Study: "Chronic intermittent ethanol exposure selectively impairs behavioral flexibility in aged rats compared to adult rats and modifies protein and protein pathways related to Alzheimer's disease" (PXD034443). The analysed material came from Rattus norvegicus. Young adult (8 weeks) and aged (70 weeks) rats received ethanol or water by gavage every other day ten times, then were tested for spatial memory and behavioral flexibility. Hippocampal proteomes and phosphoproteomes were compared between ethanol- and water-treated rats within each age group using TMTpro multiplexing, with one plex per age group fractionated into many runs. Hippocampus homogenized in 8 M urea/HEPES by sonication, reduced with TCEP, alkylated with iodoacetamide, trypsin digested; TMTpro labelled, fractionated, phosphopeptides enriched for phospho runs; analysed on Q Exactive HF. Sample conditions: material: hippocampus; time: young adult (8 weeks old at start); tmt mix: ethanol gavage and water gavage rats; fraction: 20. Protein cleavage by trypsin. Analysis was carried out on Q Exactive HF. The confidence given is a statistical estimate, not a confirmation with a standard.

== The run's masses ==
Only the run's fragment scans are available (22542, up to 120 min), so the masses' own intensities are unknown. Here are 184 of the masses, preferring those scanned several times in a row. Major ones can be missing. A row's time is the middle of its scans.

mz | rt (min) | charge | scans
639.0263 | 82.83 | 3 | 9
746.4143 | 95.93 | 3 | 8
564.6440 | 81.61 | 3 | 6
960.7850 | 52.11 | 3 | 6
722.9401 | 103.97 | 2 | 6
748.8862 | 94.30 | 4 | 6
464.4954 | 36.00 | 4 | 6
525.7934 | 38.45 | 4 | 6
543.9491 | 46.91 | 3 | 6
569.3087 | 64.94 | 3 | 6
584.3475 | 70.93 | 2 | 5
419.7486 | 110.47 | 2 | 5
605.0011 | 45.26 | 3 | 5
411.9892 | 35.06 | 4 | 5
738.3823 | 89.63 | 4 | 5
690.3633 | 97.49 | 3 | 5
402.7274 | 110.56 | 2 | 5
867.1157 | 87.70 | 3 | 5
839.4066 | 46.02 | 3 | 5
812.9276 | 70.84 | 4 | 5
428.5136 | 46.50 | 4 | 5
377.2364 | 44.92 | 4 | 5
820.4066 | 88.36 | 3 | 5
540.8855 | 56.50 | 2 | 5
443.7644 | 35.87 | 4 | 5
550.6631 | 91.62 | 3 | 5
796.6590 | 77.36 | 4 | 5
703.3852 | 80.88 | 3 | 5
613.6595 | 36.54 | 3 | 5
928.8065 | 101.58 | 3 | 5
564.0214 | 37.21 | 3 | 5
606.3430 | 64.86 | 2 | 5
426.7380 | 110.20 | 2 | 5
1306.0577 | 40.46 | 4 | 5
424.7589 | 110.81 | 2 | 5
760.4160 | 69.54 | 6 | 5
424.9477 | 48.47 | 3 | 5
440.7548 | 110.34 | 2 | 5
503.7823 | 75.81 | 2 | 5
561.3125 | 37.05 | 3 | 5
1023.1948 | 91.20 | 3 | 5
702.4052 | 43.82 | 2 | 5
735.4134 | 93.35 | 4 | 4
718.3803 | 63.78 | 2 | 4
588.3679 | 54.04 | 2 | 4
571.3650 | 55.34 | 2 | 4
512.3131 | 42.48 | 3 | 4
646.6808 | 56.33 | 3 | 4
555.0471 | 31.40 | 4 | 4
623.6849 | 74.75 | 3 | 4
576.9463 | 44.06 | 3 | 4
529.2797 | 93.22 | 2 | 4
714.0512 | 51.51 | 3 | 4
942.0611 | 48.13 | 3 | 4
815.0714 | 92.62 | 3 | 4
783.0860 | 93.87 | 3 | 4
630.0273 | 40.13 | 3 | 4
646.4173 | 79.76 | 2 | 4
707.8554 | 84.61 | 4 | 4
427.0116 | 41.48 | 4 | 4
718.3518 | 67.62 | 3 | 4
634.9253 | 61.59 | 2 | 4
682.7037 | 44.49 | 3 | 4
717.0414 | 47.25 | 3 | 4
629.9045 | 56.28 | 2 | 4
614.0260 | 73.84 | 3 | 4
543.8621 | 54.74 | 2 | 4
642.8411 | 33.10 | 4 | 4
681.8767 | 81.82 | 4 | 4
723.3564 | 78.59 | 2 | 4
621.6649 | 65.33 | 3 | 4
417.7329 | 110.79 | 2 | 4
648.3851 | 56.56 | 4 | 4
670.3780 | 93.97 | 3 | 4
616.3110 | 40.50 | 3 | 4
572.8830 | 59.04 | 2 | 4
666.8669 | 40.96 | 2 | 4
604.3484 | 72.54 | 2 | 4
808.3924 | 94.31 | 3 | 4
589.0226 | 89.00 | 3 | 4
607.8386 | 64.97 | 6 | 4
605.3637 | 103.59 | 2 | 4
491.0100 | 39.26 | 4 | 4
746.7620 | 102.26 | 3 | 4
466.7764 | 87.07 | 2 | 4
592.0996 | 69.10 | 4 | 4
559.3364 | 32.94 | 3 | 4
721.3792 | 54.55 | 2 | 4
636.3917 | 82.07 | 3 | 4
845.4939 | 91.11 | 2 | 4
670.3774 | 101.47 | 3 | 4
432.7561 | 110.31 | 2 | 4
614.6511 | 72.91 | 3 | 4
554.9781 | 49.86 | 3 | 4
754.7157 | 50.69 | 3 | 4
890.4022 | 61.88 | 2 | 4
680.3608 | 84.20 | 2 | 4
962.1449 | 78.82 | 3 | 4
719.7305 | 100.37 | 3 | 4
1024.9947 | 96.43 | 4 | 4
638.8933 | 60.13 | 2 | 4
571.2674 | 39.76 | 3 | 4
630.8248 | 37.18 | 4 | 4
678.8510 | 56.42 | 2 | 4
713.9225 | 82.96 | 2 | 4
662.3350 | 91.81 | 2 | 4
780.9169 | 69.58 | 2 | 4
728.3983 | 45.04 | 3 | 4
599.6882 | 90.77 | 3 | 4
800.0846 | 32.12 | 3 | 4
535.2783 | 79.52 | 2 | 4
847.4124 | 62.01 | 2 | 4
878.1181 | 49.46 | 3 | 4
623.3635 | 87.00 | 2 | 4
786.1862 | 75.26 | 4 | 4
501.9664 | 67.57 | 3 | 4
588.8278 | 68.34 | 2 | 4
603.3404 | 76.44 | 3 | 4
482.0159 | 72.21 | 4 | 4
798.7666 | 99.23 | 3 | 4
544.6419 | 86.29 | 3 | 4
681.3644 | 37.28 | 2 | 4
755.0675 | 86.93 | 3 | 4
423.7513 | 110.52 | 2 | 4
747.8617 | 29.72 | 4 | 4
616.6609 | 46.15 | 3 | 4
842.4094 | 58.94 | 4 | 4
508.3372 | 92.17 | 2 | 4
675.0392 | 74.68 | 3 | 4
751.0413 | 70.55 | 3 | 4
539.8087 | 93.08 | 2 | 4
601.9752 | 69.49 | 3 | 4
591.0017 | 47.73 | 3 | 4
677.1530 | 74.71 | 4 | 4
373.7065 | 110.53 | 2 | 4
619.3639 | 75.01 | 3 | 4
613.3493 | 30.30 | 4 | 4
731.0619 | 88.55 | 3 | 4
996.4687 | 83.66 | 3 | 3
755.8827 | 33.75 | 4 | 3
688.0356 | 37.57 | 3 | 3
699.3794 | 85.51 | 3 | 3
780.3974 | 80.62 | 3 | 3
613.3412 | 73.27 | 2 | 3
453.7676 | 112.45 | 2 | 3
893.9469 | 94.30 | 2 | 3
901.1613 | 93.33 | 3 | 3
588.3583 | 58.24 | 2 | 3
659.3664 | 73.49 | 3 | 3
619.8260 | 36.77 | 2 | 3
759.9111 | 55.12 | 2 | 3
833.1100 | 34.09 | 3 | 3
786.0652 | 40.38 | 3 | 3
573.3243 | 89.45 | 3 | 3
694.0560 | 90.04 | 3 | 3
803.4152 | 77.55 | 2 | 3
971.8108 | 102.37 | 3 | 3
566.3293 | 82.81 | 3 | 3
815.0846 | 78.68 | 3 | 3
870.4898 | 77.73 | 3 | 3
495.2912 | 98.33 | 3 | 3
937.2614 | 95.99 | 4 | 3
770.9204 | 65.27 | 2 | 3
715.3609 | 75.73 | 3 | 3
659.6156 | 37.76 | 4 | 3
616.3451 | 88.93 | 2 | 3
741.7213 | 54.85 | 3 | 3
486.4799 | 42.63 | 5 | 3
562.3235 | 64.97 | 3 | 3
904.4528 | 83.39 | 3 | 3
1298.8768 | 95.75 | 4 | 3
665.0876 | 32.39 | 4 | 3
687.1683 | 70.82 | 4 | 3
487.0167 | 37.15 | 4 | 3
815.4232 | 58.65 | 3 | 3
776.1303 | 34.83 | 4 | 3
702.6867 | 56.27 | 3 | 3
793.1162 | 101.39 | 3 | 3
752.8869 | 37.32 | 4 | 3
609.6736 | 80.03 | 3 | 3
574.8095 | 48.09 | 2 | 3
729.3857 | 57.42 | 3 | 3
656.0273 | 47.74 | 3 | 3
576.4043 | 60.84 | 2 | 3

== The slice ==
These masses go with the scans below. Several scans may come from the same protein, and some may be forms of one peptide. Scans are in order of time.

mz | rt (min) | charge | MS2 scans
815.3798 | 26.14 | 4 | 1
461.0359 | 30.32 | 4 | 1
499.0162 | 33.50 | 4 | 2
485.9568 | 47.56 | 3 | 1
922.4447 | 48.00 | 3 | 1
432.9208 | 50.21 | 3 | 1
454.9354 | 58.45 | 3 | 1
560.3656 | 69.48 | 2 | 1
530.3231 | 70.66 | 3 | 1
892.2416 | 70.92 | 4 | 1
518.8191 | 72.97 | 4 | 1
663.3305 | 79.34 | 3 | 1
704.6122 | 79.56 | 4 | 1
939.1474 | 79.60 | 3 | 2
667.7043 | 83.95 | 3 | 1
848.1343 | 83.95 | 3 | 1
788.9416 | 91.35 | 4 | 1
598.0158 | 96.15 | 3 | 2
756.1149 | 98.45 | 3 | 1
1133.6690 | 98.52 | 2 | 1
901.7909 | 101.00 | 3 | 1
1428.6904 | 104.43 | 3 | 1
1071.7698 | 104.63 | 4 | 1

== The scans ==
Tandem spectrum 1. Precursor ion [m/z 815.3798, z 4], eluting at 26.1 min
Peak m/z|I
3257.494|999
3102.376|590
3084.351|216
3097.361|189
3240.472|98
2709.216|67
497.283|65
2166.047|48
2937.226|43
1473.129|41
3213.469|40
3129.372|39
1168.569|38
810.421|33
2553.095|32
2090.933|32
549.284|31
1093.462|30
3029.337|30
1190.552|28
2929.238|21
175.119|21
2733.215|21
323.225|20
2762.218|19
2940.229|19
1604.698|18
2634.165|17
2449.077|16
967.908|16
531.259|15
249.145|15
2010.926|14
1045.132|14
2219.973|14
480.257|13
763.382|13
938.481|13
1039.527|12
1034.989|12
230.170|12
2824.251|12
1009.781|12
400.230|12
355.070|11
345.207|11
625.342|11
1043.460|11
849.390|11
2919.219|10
What each peak is:
497.283,y4
2166.047,y16
1168.569,y10
810.421,y7
2090.933,b13
549.284,b2
1093.462,b7
175.119,y1
2762.218,b19
1604.698,y14
2634.165,b18
2449.077,b16
249.145,y4^2+
2219.973,b14
480.257,y4-NH3
763.382,b8^2+
938.481,y8
1039.527,y9
400.230,y3
625.342,y5
849.390,b5
Rank 1: (tmtpro)-EDGNEEDK(tmtpro)ENQGDETQGQQPPQR plus a sodium ion in place of a proton (+21.982 Da), site not determined 90%
Protein: Y-box-binding protein 1 (Ybx1, P62961)

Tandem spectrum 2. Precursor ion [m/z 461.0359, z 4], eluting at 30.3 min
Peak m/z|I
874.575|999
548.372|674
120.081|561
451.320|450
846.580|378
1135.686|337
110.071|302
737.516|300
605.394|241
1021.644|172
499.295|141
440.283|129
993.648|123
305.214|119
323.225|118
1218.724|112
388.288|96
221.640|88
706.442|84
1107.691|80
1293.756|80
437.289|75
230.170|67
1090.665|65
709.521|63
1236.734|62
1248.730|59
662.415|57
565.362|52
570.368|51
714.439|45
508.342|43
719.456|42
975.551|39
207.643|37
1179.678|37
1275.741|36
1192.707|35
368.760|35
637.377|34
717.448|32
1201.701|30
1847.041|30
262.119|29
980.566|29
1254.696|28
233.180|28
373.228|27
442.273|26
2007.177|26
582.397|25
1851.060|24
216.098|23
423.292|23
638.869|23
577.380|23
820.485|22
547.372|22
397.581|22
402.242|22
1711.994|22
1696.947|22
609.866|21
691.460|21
What each peak is:
874.575,b2
548.372,y2
120.081,imm F
451.320,y1
846.580,a2
1135.686,b4
110.071,imm H
737.516,b1
605.394,y3
1021.644,b3
993.648,a3
305.214,intact tag
1218.724,b5-H2O
706.442,y4
1107.691,a4
1293.756,b6
709.521,a1
1236.734,b5
1275.741,b6-H2O
262.119,internal-FN
216.098,internal-NT
638.869,b6-NH3^2+
820.485,y5
609.866,b5-H2O^2+
Rank 1: (tmtpro)-K(tmtpro)HFNTGPK(tmtpro) 99%
Protein: Serine/threonine-protein kinase DCLK1 (Dclk1, O08875)

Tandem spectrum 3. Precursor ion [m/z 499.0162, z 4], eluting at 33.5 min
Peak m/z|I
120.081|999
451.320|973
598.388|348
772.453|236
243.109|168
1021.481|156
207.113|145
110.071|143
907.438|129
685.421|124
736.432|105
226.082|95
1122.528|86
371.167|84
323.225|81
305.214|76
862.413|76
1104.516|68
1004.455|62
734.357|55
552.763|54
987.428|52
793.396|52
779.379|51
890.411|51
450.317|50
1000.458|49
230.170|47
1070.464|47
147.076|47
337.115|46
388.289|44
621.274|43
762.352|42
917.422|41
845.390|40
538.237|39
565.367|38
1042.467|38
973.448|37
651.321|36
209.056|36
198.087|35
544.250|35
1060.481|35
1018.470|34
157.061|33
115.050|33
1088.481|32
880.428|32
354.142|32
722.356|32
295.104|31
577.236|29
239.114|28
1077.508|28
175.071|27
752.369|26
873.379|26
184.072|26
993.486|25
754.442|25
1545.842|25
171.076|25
What each peak is:
120.081,imm F
451.320,y1
598.388,y2
772.453,y4
243.109,b2
1021.481,b9
110.071,imm H
907.438,b8
685.421,y3
226.082,b2-NH3
1122.528,b10
371.167,b3
305.214,intact tag
1104.516,b10-H2O
1004.455,b9-NH3
552.763,b10-H2O^2+
793.396,b7
890.411,b8-NH3
147.076,internal-SS-CO
157.061,internal-SS-H2O
354.142,b3-NH3
722.356,b6
239.114,internal-TH
175.071,internal-SS
993.486,a9
754.442,y4-H2O
Rank 1: NQQITHANNTVSSFK(tmtpro) 99%
Protein: Heat shock protein 105 kDa (Hsph1, Q66HA8)

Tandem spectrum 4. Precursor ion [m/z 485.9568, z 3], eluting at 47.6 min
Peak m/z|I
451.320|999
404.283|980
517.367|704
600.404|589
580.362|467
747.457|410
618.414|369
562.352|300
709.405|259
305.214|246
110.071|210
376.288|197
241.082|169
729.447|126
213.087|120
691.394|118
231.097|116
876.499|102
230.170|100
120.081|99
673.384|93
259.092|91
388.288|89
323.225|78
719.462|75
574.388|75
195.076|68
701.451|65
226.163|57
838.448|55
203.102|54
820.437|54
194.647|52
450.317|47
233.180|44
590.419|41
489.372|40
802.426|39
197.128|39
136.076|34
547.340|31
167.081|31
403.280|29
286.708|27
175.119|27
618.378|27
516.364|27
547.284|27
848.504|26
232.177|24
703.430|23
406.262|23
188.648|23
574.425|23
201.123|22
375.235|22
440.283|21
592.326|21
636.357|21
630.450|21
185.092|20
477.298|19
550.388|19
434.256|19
What each peak is:
451.320,y1
404.283,b1
517.367,b2
600.404,b3-H2O
580.362,y2
747.457,b4
618.414,b3
562.352,y2-H2O
709.405,y3
305.214,intact tag
376.288,a1
241.082,internal-EE-H2O
729.447,b4-H2O
213.087,internal-TE-H2O
691.394,y3-H2O
231.097,internal-TE
876.499,b5
259.092,internal-EE
719.462,a4
226.163,y1^2+
838.448,y4
203.102,internal-TE-CO
820.437,y4-H2O
590.419,a3
489.372,a2
848.504,a5
Rank 1: (tmtpro)-VLTEEEK(tmtpro) 90% / (tmtpro)-VITEEEK(tmtpro) 5%
I/L variants: identical fragment masses.
Protein: Secretogranin-1 (Chgb, O35314) (or a close relative)

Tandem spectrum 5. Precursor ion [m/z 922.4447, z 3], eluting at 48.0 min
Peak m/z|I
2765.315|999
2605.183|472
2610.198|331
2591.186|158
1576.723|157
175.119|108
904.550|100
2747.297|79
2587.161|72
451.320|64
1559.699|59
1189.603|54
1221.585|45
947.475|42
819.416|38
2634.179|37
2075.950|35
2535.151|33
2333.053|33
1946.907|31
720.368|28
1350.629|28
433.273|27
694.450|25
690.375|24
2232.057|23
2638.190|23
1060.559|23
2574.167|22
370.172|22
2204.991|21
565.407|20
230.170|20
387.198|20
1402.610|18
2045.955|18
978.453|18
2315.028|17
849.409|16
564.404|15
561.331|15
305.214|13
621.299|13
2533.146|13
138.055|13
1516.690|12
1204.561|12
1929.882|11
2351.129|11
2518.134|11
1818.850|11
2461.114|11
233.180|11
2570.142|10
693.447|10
What each peak is:
2765.315,p
2591.186,b19
1576.723,y13
175.119,y1
1559.699,y13-NH3
1189.603,b7
1221.585,y10
947.475,b5
819.416,b4
2075.950,y17
2333.053,y19
1946.907,y16
720.368,y6
1350.629,y11
433.273,b1
690.375,b3
2232.057,b16
1060.559,b6
2574.167,b19-NH3
370.172,y3-NH3
2204.991,y18
387.198,y3
2045.955,b14
978.453,y8
2315.028,y19-H2O
849.409,y7
561.331,b2
305.214,intact tag
621.299,y5
1204.561,y10-NH3
1929.882,y16-NH3
1818.850,y15
Rank 1: (tmtpro)-QQEEQLEPEESREEVSFPDR 99%
Protein: Secretogranin-1 (Chgb, O35314)

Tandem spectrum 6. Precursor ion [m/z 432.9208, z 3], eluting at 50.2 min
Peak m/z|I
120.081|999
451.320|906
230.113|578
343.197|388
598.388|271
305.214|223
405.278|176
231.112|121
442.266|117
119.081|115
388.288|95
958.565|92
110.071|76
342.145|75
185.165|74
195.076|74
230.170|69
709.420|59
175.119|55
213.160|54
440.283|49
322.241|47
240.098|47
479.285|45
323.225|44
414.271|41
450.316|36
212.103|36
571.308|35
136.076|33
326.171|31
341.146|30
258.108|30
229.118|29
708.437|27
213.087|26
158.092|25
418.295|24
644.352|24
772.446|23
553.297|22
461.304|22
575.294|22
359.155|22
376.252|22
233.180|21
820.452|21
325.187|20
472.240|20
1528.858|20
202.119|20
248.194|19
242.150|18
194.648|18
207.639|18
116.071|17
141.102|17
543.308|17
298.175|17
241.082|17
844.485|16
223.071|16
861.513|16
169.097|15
What each peak is:
120.081,imm F
451.320,y1
230.113,b2
343.197,b3
598.388,y2
305.214,intact tag
442.266,b4
185.165,internal-LV-CO
709.420,y3-NH3
213.160,internal-LV
240.098,internal-EQ-H2O
414.271,a4
212.103,b2-H2O
571.308,b5
326.171,b3-NH3
258.108,internal-EQ
229.118,internal-VE
708.437,y3-H2O
213.087,b2-NH3
553.297,b5-H2O
325.187,b3-H2O
202.119,a2
242.150,internal-QL
Rank 1: TQLVEQFK(tmtpro) 99%
Protein: SLIT-ROBO Rho GTPase activating protein 3 (Srgap3, A0A8I6GHT9)

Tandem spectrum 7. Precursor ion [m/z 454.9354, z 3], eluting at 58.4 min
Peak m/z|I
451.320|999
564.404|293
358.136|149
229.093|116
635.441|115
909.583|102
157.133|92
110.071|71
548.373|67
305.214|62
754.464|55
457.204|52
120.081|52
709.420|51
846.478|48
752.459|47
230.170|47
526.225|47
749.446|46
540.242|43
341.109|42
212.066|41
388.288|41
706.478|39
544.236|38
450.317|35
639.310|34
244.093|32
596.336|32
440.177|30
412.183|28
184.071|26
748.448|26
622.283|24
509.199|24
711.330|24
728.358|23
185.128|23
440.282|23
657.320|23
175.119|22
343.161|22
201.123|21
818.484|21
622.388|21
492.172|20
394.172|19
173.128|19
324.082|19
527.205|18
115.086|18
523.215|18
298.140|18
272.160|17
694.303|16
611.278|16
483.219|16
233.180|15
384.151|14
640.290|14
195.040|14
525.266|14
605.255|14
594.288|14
What each peak is:
451.320,y1
564.404,y2
358.136,b3
229.093,b2
635.441,y3
157.133,internal-LA-CO
305.214,intact tag
457.204,b4
526.225,b5-H2O
341.109,b3-NH3
212.066,b2-NH3
706.478,y4
544.236,b5
639.310,b6-H2O
244.093,internal-NE
440.177,b4-NH3
711.330,b7-NH3
728.358,b7
185.128,internal-LA
657.320,b6
343.161,internal-NEV
201.123,internal-SL
173.128,internal-SL-CO
527.205,b5-NH3
272.160,internal-SLA
640.290,b6-NH3
Rank 1: NNEVSLAALK(tmtpro) 99%
Protein: Protein MON2 homolog (Mon2, D3ZCG3)

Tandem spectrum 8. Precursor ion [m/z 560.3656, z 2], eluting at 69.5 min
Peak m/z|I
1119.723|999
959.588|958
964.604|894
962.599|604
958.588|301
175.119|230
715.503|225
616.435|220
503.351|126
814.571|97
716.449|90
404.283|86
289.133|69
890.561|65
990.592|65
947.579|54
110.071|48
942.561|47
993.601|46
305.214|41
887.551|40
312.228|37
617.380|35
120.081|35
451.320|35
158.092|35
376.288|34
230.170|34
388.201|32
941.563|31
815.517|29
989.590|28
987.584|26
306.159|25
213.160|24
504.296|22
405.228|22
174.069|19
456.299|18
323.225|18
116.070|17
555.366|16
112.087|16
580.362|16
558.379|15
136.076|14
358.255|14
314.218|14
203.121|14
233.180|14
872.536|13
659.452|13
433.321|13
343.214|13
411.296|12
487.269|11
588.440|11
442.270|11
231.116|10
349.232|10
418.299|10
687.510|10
What each peak is:
1119.723,p
175.119,y1
715.503,b4
616.435,b3
503.351,b2
814.571,b5
716.449,y6
404.283,b1
289.133,y2-NH3
305.214,intact tag
312.228,internal-VIV
617.380,y5
158.092,y1-NH3
376.288,a1
388.201,y3-NH3
306.159,y2
504.296,y4
405.228,y3
112.087,imm R-NH3
411.296,internal-VIVV
487.269,y4-NH3
588.440,a3
687.510,a4
Rank 1: (tmtpro)-VVIVVMR 90% / (tmtpro)-VVLVVMR 5%
I/L variants: identical fragment masses.
Protein: SLIT-ROBO Rho GTPase activating protein 3 (Srgap3, A0A8I6GHT9)

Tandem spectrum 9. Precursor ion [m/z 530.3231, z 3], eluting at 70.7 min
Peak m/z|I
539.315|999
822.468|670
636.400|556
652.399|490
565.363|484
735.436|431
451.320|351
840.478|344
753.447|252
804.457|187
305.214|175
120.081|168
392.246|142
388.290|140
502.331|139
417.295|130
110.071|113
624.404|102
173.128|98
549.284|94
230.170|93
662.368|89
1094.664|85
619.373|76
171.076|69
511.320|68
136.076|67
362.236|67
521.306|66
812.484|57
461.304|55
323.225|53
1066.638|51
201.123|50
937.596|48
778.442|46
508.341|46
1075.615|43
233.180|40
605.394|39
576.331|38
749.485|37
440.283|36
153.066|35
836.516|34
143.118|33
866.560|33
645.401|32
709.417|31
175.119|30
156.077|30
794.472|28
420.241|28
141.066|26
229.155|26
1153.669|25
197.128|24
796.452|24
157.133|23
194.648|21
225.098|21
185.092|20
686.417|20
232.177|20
What each peak is:
539.315,b2
822.468,b5-H2O
636.400,y3
652.399,b3
565.363,y2
735.436,b4-H2O
451.320,y1
840.478,b5
753.447,b4
305.214,intact tag
120.081,imm F
392.246,b1
624.404,a3
173.128,internal-SI-CO
619.373,y3-NH3
511.320,a2
521.306,b2-H2O
812.484,a5
201.123,internal-SI
749.485,y4
836.516,y5
Rank 1: (tmtpro)-SFITSIANK(tmtpro) 99%
Protein: Dihydropyrimidine dehydrogenase [NADP(+)] (Dpyd, O89000)

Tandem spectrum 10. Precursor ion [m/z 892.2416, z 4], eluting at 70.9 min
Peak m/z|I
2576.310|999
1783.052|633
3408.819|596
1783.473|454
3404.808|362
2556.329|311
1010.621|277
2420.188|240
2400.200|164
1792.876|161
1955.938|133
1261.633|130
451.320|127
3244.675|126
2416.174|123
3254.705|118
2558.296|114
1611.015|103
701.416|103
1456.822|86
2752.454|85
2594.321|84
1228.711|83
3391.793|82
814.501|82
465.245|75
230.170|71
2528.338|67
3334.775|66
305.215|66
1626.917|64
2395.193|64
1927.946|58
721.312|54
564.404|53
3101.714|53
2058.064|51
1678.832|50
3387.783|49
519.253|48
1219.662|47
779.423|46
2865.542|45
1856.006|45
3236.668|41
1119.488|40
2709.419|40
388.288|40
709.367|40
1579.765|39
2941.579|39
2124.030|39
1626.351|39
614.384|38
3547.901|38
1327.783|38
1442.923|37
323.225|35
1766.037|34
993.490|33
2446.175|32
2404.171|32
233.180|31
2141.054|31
What each peak is:
1783.473,p^2+
2556.329,b17
1010.621,y6
1792.876,b13
1955.938,b14
1261.633,b8
451.320,y1
1611.015,y9
701.416,y3
2752.454,b19
814.501,y4
465.245,b1
2528.338,a17
305.215,intact tag
1927.946,a14
3101.714,y22
1678.832,b12
2865.542,b20
709.367,b3
1579.765,b11
2124.030,b16
614.384,y2
1442.923,y7
Rank 1: (tmtpro)-C(cam)PFPSRPDNGFVNYPAK(tmtpro)PVLSYK(tmtpro) 99%
Protein: Beta-2-glycoprotein 1 (Apoh, P26644)

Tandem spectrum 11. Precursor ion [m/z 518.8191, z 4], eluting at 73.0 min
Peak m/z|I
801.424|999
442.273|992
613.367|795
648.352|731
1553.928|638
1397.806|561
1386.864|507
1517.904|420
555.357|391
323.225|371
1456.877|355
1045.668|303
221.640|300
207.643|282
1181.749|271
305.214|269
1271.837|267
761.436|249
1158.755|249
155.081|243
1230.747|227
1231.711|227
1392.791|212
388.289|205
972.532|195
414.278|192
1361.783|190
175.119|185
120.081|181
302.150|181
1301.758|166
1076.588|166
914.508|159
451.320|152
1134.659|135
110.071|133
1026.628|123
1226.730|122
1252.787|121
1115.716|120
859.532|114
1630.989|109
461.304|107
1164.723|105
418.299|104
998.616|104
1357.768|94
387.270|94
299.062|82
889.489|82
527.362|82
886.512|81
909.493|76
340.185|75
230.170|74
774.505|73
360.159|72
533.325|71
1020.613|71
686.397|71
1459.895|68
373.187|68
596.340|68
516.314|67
What each peak is:
801.424,b4
442.273,b1
613.367,y5
1386.864,y9
1517.904,y10
555.357,b2
1045.668,y6
221.640,b1^2+
305.214,intact tag
1271.837,y8
1158.755,y7
414.278,a1
175.119,y1
914.508,b5
110.071,imm H
1630.989,y11
387.270,y3
527.362,a2
886.512,a5
340.185,internal-PEL
774.505,internal-DLLK(tmtpro)
360.159,internal-LMD
686.397,b3
1459.895,b7
596.340,y5-NH3
516.314,y4
Rank 1: (tmtpro)-HLMDLLK(tmtpro)PELVR 99%
Protein: Tubulin gamma complex component 3 (Tubgcp3, A0A8I6GLP6)

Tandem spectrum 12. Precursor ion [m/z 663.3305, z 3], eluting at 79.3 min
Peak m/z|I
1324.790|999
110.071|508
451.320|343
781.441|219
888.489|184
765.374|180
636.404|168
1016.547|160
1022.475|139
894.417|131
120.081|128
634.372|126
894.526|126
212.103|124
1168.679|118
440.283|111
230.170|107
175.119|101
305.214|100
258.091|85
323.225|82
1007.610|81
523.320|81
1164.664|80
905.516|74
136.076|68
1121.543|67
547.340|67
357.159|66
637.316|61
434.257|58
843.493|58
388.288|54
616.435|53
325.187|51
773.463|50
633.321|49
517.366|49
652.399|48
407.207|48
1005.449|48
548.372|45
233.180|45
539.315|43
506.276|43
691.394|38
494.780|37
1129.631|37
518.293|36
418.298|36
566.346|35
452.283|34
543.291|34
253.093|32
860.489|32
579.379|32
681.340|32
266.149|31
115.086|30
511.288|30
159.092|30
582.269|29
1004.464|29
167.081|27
What each peak is:
765.374,y7
1022.475,y9
894.417,y8
175.119,y1
1121.543,y10
637.316,y5
407.207,y3
1005.449,y9-NH3
506.276,y4
266.149,b3-H2O
511.288,b5
1004.464,y9-H2O
Rank 1: VSPNLPC(cam)VVQEGAMVMTR 90%
Protein: Pyrroline-5-carboxylate reductase 3 (Pycr3, A0A8I5Y6S6)

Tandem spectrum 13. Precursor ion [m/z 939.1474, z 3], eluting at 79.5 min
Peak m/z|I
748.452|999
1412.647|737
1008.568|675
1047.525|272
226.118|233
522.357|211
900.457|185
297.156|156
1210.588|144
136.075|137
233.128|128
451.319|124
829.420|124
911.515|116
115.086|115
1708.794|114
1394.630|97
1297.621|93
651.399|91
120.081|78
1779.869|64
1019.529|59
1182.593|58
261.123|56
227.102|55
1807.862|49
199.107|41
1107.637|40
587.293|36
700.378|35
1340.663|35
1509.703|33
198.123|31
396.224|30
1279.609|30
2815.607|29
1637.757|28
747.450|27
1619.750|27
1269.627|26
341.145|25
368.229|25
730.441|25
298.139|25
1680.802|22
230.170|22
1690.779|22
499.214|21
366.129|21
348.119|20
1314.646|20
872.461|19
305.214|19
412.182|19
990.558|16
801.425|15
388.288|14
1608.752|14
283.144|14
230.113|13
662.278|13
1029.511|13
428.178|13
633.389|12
What each peak is:
748.452,y4
1412.647,b12
1008.568,y6
1047.525,b9
226.118,internal-PQ
522.357,y2
900.457,b8
297.156,internal-PQA
1210.588,b10
136.075,imm Y
233.128,internal-PY-CO
451.319,y1
829.420,b7
911.515,y5
1708.794,b15
1394.630,b12-H2O
1297.621,b11
651.399,y3
120.081,imm F
1779.869,a16
1019.529,a9
1182.593,a10
261.123,internal-PY
227.102,internal-PE
1807.862,b16
199.107,internal-PE-CO
1107.637,y7
587.293,b5
700.378,b6
1509.703,b13
198.123,internal-PQ-CO
396.224,internal-PQAV
1279.609,b11-H2O
1637.757,b14
1619.750,b14-H2O
1269.627,a11
341.145,internal-DPQ
730.441,y4-H2O
298.139,internal-PEA
1680.802,a15
1690.779,b15-H2O
366.129,internal-YSD
348.119,internal-YSD-H2O
872.461,a8
305.214,intact tag
412.182,internal-DPQA
990.558,y6-H2O
801.425,a7
1029.511,b9-H2O
428.178,internal-SDPQ
633.389,y3-H2O
Rank 1: RGPFELEAFYSDPQAVPYPEAK(tmtpro) 99%
Protein: Heat shock protein 105 kDa (Hsph1, Q66HA8)

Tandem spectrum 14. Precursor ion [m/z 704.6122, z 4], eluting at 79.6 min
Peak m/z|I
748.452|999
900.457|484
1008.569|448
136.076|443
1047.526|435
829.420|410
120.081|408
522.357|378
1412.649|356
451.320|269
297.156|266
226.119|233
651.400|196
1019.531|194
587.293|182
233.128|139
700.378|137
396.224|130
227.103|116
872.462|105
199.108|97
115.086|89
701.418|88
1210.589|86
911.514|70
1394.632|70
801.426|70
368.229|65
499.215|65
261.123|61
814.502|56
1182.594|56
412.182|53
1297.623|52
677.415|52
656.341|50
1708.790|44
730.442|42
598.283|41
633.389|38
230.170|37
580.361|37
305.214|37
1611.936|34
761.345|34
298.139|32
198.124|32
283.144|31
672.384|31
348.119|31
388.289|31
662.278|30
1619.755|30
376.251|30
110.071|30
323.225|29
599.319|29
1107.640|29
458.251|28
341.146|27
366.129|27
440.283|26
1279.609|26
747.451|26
Same neutral mass as scan 13, at another charge and at about the same time. Shared peaks include that scan's b15, y1, y2, y3, y4, y5, y6 and y7.
What each peak is:
748.452,y4
900.457,b8
1008.569,y6
136.076,imm Y
1047.526,b9
829.420,b7
120.081,imm F
522.357,y2
1412.649,b12
451.320,y1
297.156,internal-PQA
226.119,internal-PQ
651.400,y3
1019.531,a9
587.293,b5
233.128,internal-PY-CO
700.378,b6
396.224,internal-PQAV
227.103,internal-PE
872.462,a8
199.108,internal-PE-CO
1210.589,b10
911.514,y5
1394.632,b12-H2O
801.426,a7
261.123,internal-PY
1182.594,a10
412.182,internal-DPQA
1297.623,b11
656.341,internal-PQAVPY
1708.790,b15
730.442,y4-H2O
633.389,y3-H2O
305.214,intact tag
298.139,internal-PEA
198.124,internal-PQ-CO
672.384,a6
348.119,internal-YSD-H2O
1619.755,b14-H2O
1107.640,y7
458.251,b4
341.146,internal-DPQ
366.129,internal-YSD
1279.609,b11-H2O
Rank 1: RGPFELEAFYSDPQAVPYPEAK(tmtpro) 99%
Protein: Heat shock protein 105 kDa (Hsph1, Q66HA8)

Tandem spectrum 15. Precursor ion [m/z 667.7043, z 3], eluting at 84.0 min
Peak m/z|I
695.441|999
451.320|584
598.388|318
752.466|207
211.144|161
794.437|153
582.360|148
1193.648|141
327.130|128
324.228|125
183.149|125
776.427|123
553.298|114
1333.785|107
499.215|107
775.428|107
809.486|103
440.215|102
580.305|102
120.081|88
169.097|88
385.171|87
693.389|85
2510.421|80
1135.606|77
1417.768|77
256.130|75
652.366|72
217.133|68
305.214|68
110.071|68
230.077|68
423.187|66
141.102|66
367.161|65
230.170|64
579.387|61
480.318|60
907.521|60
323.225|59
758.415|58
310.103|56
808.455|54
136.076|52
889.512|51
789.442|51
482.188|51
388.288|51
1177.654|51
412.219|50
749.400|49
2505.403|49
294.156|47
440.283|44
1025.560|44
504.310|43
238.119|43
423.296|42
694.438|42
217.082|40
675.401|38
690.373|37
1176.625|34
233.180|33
What each peak is:
695.441,y3
451.320,y1
598.388,y2
211.144,internal-PL
1193.648,y8
327.130,b3
324.228,internal-PLL
183.149,internal-PL-CO
553.298,b5
499.215,internal-PASEN
809.486,y4
440.215,b4
120.081,imm F
169.097,internal-PA
385.171,internal-PASE
256.130,internal-PAS
652.366,b6
305.214,intact tag
230.077,b2
423.187,b4-NH3
141.102,internal-PA-CO
579.387,internal-PLLVGV
480.318,internal-PLLVG
310.103,b3-NH3
808.455,b8
412.219,a4
1025.560,y6
238.119,internal-PAS-H2O
423.296,internal-PLLV
217.082,internal-SE
1176.625,y8-NH3
Rank 1: NDPLLVGVPASENPFK(tmtpro) 99%
Protein: Guanine nucleotide-binding protein G(I)/G(S)/G(O) subunit gamma-7 (Gng7, P43425)

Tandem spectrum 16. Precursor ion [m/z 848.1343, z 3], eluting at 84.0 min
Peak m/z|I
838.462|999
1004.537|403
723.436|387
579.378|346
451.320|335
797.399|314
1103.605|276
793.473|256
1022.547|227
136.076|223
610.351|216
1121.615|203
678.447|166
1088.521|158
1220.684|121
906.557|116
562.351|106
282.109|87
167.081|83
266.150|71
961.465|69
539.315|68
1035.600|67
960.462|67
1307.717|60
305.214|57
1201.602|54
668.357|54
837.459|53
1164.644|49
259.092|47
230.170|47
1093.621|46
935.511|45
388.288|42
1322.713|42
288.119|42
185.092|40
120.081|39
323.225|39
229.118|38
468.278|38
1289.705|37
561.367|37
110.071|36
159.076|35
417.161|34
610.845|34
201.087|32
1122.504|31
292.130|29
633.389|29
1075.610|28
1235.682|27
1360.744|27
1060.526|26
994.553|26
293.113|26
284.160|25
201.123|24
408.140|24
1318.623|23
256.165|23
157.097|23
What each peak is:
838.462,b5
1004.537,b7-H2O
723.436,b4
579.378,y2
451.320,y1
1103.605,b8-H2O
793.473,y4
1022.547,b7
136.076,imm Y
610.351,b3
1121.615,b8
678.447,y3
1220.684,b9
906.557,y5
562.351,y2-NH3
167.081,internal-PS-H2O
266.150,internal-PSV-H2O
539.315,b2
1035.600,y6
1307.717,b10
305.214,intact tag
1164.644,y7
259.092,internal-EE
1093.621,a8
935.511,b6
1322.713,y9
288.119,internal-SAE
185.092,internal-PS
229.118,internal-ID
468.278,b1
1289.705,b10-H2O
561.367,y2-H2O
159.076,internal-SA
417.161,internal-SAEE
201.087,internal-AE
1235.682,y8
1360.744,b11-H2O
994.553,a7
284.160,internal-PSV
201.123,internal-ID-CO
256.165,internal-AAI
157.097,internal-PS-CO
Rank 1: (tmtpro)-YAAIDPSVVSAEELDVQK(tmtpro) 99%
Protein: Maspardin (Spg21, Q5XIC4)

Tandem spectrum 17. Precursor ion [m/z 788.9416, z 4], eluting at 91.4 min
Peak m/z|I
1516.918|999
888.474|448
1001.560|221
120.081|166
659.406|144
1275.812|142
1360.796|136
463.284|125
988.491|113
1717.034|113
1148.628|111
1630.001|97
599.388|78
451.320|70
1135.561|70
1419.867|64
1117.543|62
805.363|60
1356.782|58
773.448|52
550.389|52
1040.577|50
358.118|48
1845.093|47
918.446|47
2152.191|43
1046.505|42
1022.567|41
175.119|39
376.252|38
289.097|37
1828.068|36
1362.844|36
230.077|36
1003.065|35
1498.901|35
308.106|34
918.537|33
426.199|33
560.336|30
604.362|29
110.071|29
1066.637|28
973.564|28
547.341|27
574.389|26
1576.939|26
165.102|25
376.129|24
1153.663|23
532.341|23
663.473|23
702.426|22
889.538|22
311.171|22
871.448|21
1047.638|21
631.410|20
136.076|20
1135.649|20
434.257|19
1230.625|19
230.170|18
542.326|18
What each peak is:
1516.918,y11
888.474,b6
1001.560,b7
120.081,imm F
659.406,b4
1275.812,y8
463.284,b2
1717.034,y13
1148.628,b8
1630.001,y12
599.388,y5
1419.867,y10
773.448,b5
358.118,internal-C(cam)QS-H2O
1845.093,y14
2152.191,y16
175.119,y1
376.252,b1
289.097,internal-C(cam)Q
1828.068,y14-NH3
1362.844,y9
230.077,internal-ND
1003.065,y15^2+
1498.901,y11-H2O
308.106,internal-FC(cam)
918.537,internal-PGSPFK(tmtpro)
426.199,internal-PVND
560.336,b3
973.564,a7
376.129,internal-C(cam)QS
532.341,a3
311.171,internal-PVN
871.448,b6-NH3
631.410,a4
542.326,b3-H2O
Rank 1: (tmtpro)-ASPVNDIFC(cam)QSLPGSPFK(tmtpro)PLTLR 99%
Protein: Endoplasmic reticulum lectin (Erlec1, A6JQD3)

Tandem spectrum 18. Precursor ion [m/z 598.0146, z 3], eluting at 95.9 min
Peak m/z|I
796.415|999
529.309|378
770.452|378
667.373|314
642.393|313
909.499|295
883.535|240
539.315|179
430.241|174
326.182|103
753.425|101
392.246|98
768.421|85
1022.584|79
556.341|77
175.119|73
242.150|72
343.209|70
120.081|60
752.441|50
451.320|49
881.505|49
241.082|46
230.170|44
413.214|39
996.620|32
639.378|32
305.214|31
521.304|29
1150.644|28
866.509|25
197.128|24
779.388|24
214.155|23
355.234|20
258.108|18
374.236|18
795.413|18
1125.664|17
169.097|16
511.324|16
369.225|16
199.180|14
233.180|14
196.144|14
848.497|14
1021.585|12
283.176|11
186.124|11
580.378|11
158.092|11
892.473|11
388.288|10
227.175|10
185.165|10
What each peak is:
796.415,b4
529.309,y5
770.452,y7
667.373,b3
642.393,y6
909.499,b5
883.535,y8
539.315,b2
430.241,y4
326.182,y3-NH3
753.425,y7-NH3
392.246,b1
768.421,a4
1022.584,b6
175.119,y1
242.150,internal-LQ
343.209,y3
120.081,imm F
752.441,y7-H2O
881.505,a5
413.214,y4-NH3
996.620,y9
639.378,a3
305.214,intact tag
521.304,b2-H2O
1150.644,b7
866.509,y8-NH3
779.388,b4-NH3
214.155,internal-LQ-CO
355.234,internal-ILQ
258.108,internal-QE
1125.664,y10
169.097,internal-PA
511.324,a2
199.180,internal-IL-CO
158.092,y1-NH3
892.473,b5-NH3
227.175,internal-IL
Rank 1: (tmtpro)-SFQEILQIVSPAR 99%
Protein: Protein MON2 homolog (Mon2, D3ZCG3)

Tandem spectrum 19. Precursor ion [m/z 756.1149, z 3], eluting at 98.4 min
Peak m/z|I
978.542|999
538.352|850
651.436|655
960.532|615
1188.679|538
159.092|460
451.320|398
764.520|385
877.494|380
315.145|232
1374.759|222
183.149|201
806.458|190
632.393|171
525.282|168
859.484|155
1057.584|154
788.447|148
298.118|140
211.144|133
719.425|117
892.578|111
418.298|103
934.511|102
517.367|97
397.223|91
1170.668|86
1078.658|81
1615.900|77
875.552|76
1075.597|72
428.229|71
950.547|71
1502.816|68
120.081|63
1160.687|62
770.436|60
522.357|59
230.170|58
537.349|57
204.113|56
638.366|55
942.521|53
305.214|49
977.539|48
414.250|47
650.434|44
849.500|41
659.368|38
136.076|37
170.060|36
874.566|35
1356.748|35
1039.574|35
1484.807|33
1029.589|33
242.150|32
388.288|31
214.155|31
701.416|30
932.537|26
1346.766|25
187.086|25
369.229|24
What each peak is:
978.542,b7
538.352,y2
651.436,y3
960.532,b7-H2O
1188.679,b9
159.092,imm W
451.320,y1
764.520,y4
877.494,b6
315.145,internal-WQ
1374.759,b10
183.149,internal-PI-CO
806.458,b5
632.393,b3
525.282,internal-PIWQ
859.484,b6-H2O
1057.584,b8-H2O
788.447,b5-H2O
211.144,internal-PI
719.425,b4
892.578,y5
418.298,b1
517.367,b2
397.223,internal-PIW
1170.668,b9-H2O
1078.658,y6
1615.900,b12
875.552,y5-NH3
1075.597,b8
428.229,internal-IWQ
950.547,a7
1502.816,b11
1160.687,a9
638.366,internal-PIWQL
305.214,intact tag
849.500,a6
874.566,y5-H2O
1356.748,b10-H2O
1484.807,b11-H2O
242.150,internal-QL
214.155,internal-QL-CO
701.416,b4-H2O
1346.766,a10
Rank 1: (tmtpro)-LVDSSATPIWQLISK(tmtpro) 99%
Protein: Ubiquitin-like protein 4A (Ubl4a, B2GV38)

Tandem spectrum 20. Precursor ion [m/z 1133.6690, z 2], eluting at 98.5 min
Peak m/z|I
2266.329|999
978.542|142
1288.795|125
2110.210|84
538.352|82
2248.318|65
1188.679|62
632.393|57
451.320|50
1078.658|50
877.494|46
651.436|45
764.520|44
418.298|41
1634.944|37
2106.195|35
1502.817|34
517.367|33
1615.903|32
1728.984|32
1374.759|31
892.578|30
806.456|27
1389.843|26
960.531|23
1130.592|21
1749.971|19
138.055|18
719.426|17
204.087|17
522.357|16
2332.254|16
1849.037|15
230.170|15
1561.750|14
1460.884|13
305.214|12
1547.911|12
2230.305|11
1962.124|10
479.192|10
The same neutral mass as scan 19, at another charge and at about the same time. Shared peaks include that scan's b11, b12, y1, y2, y3, y4, y5 and y6.
What each peak is:
2266.329,p
978.542,b7
1288.795,y8
538.352,y2
1188.679,b9
632.393,b3
451.320,y1
1078.658,y6
877.494,b6
651.436,y3
764.520,y4
418.298,b1
1634.944,y12
1502.817,b11
517.367,b2
1615.903,b12
1728.984,b13
1374.759,b10
892.578,y5
806.456,b5
1389.843,y9
960.531,b7-H2O
1749.971,y13
719.426,b4
1849.037,y14
1460.884,y10
305.214,intact tag
1547.911,y11
Rank 1: (tmtpro)-LVDSSATPIWQLISK(tmtpro) 99%
Protein: Ubiquitin-like protein 4A (Ubl4a, B2GV38)

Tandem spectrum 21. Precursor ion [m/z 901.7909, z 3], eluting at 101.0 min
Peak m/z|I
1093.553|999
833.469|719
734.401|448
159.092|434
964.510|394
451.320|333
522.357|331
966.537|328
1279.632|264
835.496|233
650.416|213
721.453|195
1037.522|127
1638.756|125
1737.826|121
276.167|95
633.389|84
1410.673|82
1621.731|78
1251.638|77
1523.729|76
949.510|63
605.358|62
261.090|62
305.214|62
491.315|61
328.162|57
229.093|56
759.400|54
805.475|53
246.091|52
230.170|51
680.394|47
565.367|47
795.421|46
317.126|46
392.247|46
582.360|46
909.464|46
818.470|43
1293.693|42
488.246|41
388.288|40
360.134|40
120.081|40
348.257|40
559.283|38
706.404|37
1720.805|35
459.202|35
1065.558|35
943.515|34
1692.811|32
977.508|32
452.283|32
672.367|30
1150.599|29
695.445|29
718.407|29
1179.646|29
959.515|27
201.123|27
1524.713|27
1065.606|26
What each peak is:
1093.553,b7
833.469,b5
734.401,b4
159.092,imm W
964.510,b6
451.320,y1
522.357,y2
966.537,y6
1279.632,b8
835.496,y5
650.416,y3
721.453,y4
1638.756,b11
1737.826,b12
633.389,y3-NH3
1410.673,b9
1621.731,b11-NH3
1251.638,a8
949.510,y6-NH3
605.358,b3
261.090,internal-ME
305.214,intact tag
491.315,b2
328.162,internal-NNV
229.093,internal-NN
805.475,a5
246.091,internal-MN
317.126,internal-MNA
392.247,b1
818.470,y5-NH3
1293.693,y9
360.134,internal-MNN
706.404,a4
1720.805,b12-NH3
459.202,internal-MNNV
1065.558,a7
1179.646,y8
1524.713,b10
1065.606,y7
Rank 1: (tmtpro)-SVNEVMEWMNNVMNAQAK(tmtpro) 99%
Protein: Heat shock protein 105 kDa (Hsph1, Q66HA8)

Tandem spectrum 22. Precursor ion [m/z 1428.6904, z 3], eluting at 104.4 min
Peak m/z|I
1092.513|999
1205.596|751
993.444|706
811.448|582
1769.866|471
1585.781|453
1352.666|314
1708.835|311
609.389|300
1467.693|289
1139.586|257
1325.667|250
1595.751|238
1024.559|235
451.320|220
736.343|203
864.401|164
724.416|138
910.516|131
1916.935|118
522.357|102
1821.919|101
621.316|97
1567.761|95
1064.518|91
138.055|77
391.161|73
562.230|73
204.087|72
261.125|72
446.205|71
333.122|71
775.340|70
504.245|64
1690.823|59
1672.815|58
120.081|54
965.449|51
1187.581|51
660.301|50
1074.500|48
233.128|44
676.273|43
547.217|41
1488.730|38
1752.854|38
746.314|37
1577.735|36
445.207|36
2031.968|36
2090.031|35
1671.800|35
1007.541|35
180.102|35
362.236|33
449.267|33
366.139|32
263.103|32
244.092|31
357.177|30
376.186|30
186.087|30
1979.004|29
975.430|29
What each peak is:
1092.513,b8
1205.596,b9
993.444,b7
811.448,y5
1769.866,y13
1585.781,y11
1352.666,b10
1708.835,b13
609.389,y3
1467.693,b11
1139.586,y8
1325.667,y9
1595.751,b12
1024.559,y7
451.320,y1
736.343,b5
864.401,b6
724.416,y4
910.516,y6
1916.935,y14
522.357,y2
1821.919,b14
621.316,b4
1567.761,y11-H2O
1064.518,a8
391.161,internal-FDQ
562.230,internal-PYWD
261.125,internal-LM(ox)
446.205,internal-LM(ox)GQ
333.122,internal-M(ox)GQ
775.340,internal-PYWDNV
504.245,internal-LFDQ
1690.823,b13-H2O
1672.815,y12
120.081,imm F
965.449,a7
1187.581,b9-H2O
1074.500,b8-H2O
676.273,internal-PYWDN
1488.730,y10
1752.854,y13-NH3
746.314,internal-PSPYWD
1577.735,b12-H2O
445.207,internal-PSPY
2031.968,y15
2090.031,b17-CH4SO
1007.541,y7-NH3
362.236,b1
449.267,b2
263.103,internal-FD
244.092,internal-DQ
357.177,internal-QEV
376.186,internal-LFD
186.087,internal-GQ
975.430,b7-H2O
Rank 1: (tmtpro)-GSGDDQEVLFDQILM(ox)GQVDFPSPYWDNVSDSAK(tmtpro) 99%
Protein: Serine/threonine-protein kinase DCLK1 (Dclk1, O08875)

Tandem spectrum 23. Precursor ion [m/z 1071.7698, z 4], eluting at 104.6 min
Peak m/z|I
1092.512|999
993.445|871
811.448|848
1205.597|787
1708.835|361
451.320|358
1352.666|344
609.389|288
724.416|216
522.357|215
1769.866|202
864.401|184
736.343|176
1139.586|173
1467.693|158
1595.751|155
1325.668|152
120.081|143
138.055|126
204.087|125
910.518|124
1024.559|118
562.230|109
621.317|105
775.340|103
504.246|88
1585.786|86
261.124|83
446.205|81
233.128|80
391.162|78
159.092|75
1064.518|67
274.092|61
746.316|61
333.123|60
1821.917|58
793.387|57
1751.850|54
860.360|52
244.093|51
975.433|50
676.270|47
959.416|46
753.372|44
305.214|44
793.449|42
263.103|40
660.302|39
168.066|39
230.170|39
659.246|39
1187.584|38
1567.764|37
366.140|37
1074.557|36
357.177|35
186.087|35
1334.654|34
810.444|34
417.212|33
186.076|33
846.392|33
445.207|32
The same neutral mass as scan 22, in a different charge state and at about the same time. The peaks in common include scan 22's y4, y5, y6, y7, y8, y9, y11 and y13.
What each peak is:
1092.512,b8
993.445,b7
811.448,y5
1205.597,b9
1708.835,b13
451.320,y1
1352.666,b10
609.389,y3
724.416,y4
522.357,y2
1769.866,y13
864.401,b6
736.343,b5
1139.586,y8
1467.693,b11
1595.751,b12
1325.668,y9
120.081,imm F
910.518,y6
1024.559,y7
562.230,internal-PYWD
621.317,b4
775.340,internal-PYWDNV
504.246,internal-LFDQ
1585.786,y11
261.124,internal-LM(ox)
446.205,internal-LM(ox)GQ
391.162,internal-FDQ
159.092,imm W
1064.518,a8
746.316,internal-PSPYWD
333.123,internal-M(ox)GQ
1821.917,b14
793.387,y11^2+
1751.850,y13-H2O
244.093,internal-DQ
975.433,b7-H2O
676.270,internal-PYWDN
305.214,intact tag
263.103,internal-FD
1187.584,b9-H2O
1567.764,y11-H2O
357.177,internal-QEV
186.087,internal-GQ
1334.654,b10-H2O
846.392,b6-H2O
445.207,internal-PSPY
Rank 1: (tmtpro)-GSGDDQEVLFDQILM(ox)GQVDFPSPYWDNVSDSAK(tmtpro) 99%
Protein: Serine/threonine-protein kinase DCLK1 (Dclk1, O08875)

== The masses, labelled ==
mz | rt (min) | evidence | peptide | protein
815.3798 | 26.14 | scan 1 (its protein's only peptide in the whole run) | (tmtpro)-EDGNEEDK(tmtpro)ENQGDETQGQQPPQR with a sodium ion in place of a proton (+21.982 Da) (unlocalised) | Ybx1 (rests on one peptide)
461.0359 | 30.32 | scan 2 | (tmtpro)-K(tmtpro)HFNTGPK(tmtpro) | Dclk1
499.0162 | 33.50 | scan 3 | NQQITHANNTVSSFK(tmtpro) | Hsph1
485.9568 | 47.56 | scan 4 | (tmtpro)-VLTEEEK(tmtpro) | Chgb (or a close relative)
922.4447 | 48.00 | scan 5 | (tmtpro)-QQEEQLEPEESREEVSFPDR | Chgb
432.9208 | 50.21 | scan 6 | TQLVEQFK(tmtpro) | Srgap3
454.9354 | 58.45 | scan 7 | NNEVSLAALK(tmtpro) | Mon2
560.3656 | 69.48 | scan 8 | (tmtpro)-VVIVVMR | Srgap3
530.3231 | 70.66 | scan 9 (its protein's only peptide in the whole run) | (tmtpro)-SFITSIANK(tmtpro) | Dpyd (rests on one peptide)
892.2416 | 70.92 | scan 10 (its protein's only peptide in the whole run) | (tmtpro)-C(cam)PFPSRPDNGFVNYPAK(tmtpro)PVLSYK(tmtpro) | Apoh (rests on one peptide)
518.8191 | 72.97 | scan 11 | (tmtpro)-HLMDLLK(tmtpro)PELVR | Tubgcp3
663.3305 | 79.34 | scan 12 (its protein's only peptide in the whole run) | VSPNLPC(cam)VVQEGAMVMTR | Pycr3 (rests on one peptide)
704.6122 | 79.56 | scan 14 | RGPFELEAFYSDPQAVPYPEAK(tmtpro) | Hsph1
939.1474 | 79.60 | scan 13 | RGPFELEAFYSDPQAVPYPEAK(tmtpro) | Hsph1
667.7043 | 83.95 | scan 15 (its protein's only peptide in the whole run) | NDPLLVGVPASENPFK(tmtpro) | Gng7 (rests on one peptide)
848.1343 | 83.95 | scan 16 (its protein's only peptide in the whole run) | (tmtpro)-YAAIDPSVVSAEELDVQK(tmtpro) | Spg21 (rests on one peptide)
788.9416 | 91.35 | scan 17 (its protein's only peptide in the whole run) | (tmtpro)-ASPVNDIFC(cam)QSLPGSPFK(tmtpro)PLTLR | Erlec1 (rests on one peptide)
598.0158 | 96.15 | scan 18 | (tmtpro)-SFQEILQIVSPAR | Mon2
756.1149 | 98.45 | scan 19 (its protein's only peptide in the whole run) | (tmtpro)-LVDSSATPIWQLISK(tmtpro) | Ubl4a (rests on one peptide)
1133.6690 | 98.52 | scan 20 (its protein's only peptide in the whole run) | (tmtpro)-LVDSSATPIWQLISK(tmtpro) | Ubl4a (rests on one peptide)
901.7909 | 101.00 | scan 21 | (tmtpro)-SVNEVMEWMNNVMNAQAK(tmtpro) | Hsph1
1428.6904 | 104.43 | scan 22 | (tmtpro)-GSGDDQEVLFDQILM(ox)GQVDFPSPYWDNVSDSAK(tmtpro) | Dclk1
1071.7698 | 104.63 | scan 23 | (tmtpro)-GSGDDQEVLFDQILM(ox)GQVDFPSPYWDNVSDSAK(tmtpro) | Dclk1

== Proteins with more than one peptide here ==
- Scans 2, 22 and 23: 2 peptides of Serine/threonine-protein kinase DCLK1 (Dclk1, O08875). These scans cover residues 282-314 and 360-367 of its 433 residues.
- Scans 3, 13, 14 and 21: 3 peptides of Heat shock protein 105 kDa (Hsph1, Q66HA8). These scans cover residues 54-68, 437-458 and 755-772 of its 858 residues.
- Scans 4 and 5: 2 peptides of Secretogranin-1 (Chgb, O35314). These scans cover residues 480-499 and 645-651 of its 675 residues. 1 of the peptides could also come from a close relative.
- Scans 6 and 8: 2 peptides of SLIT-ROBO Rho GTPase activating protein 3 (Srgap3, A0A8I6GHT9). These scans cover residues 26-33 and 631-637 of its 1104 residues.
- Scans 7 and 18: 2 peptides of Protein MON2 homolog (Mon2, D3ZCG3). These scans cover residues 1156-1178 of its 1715 residues.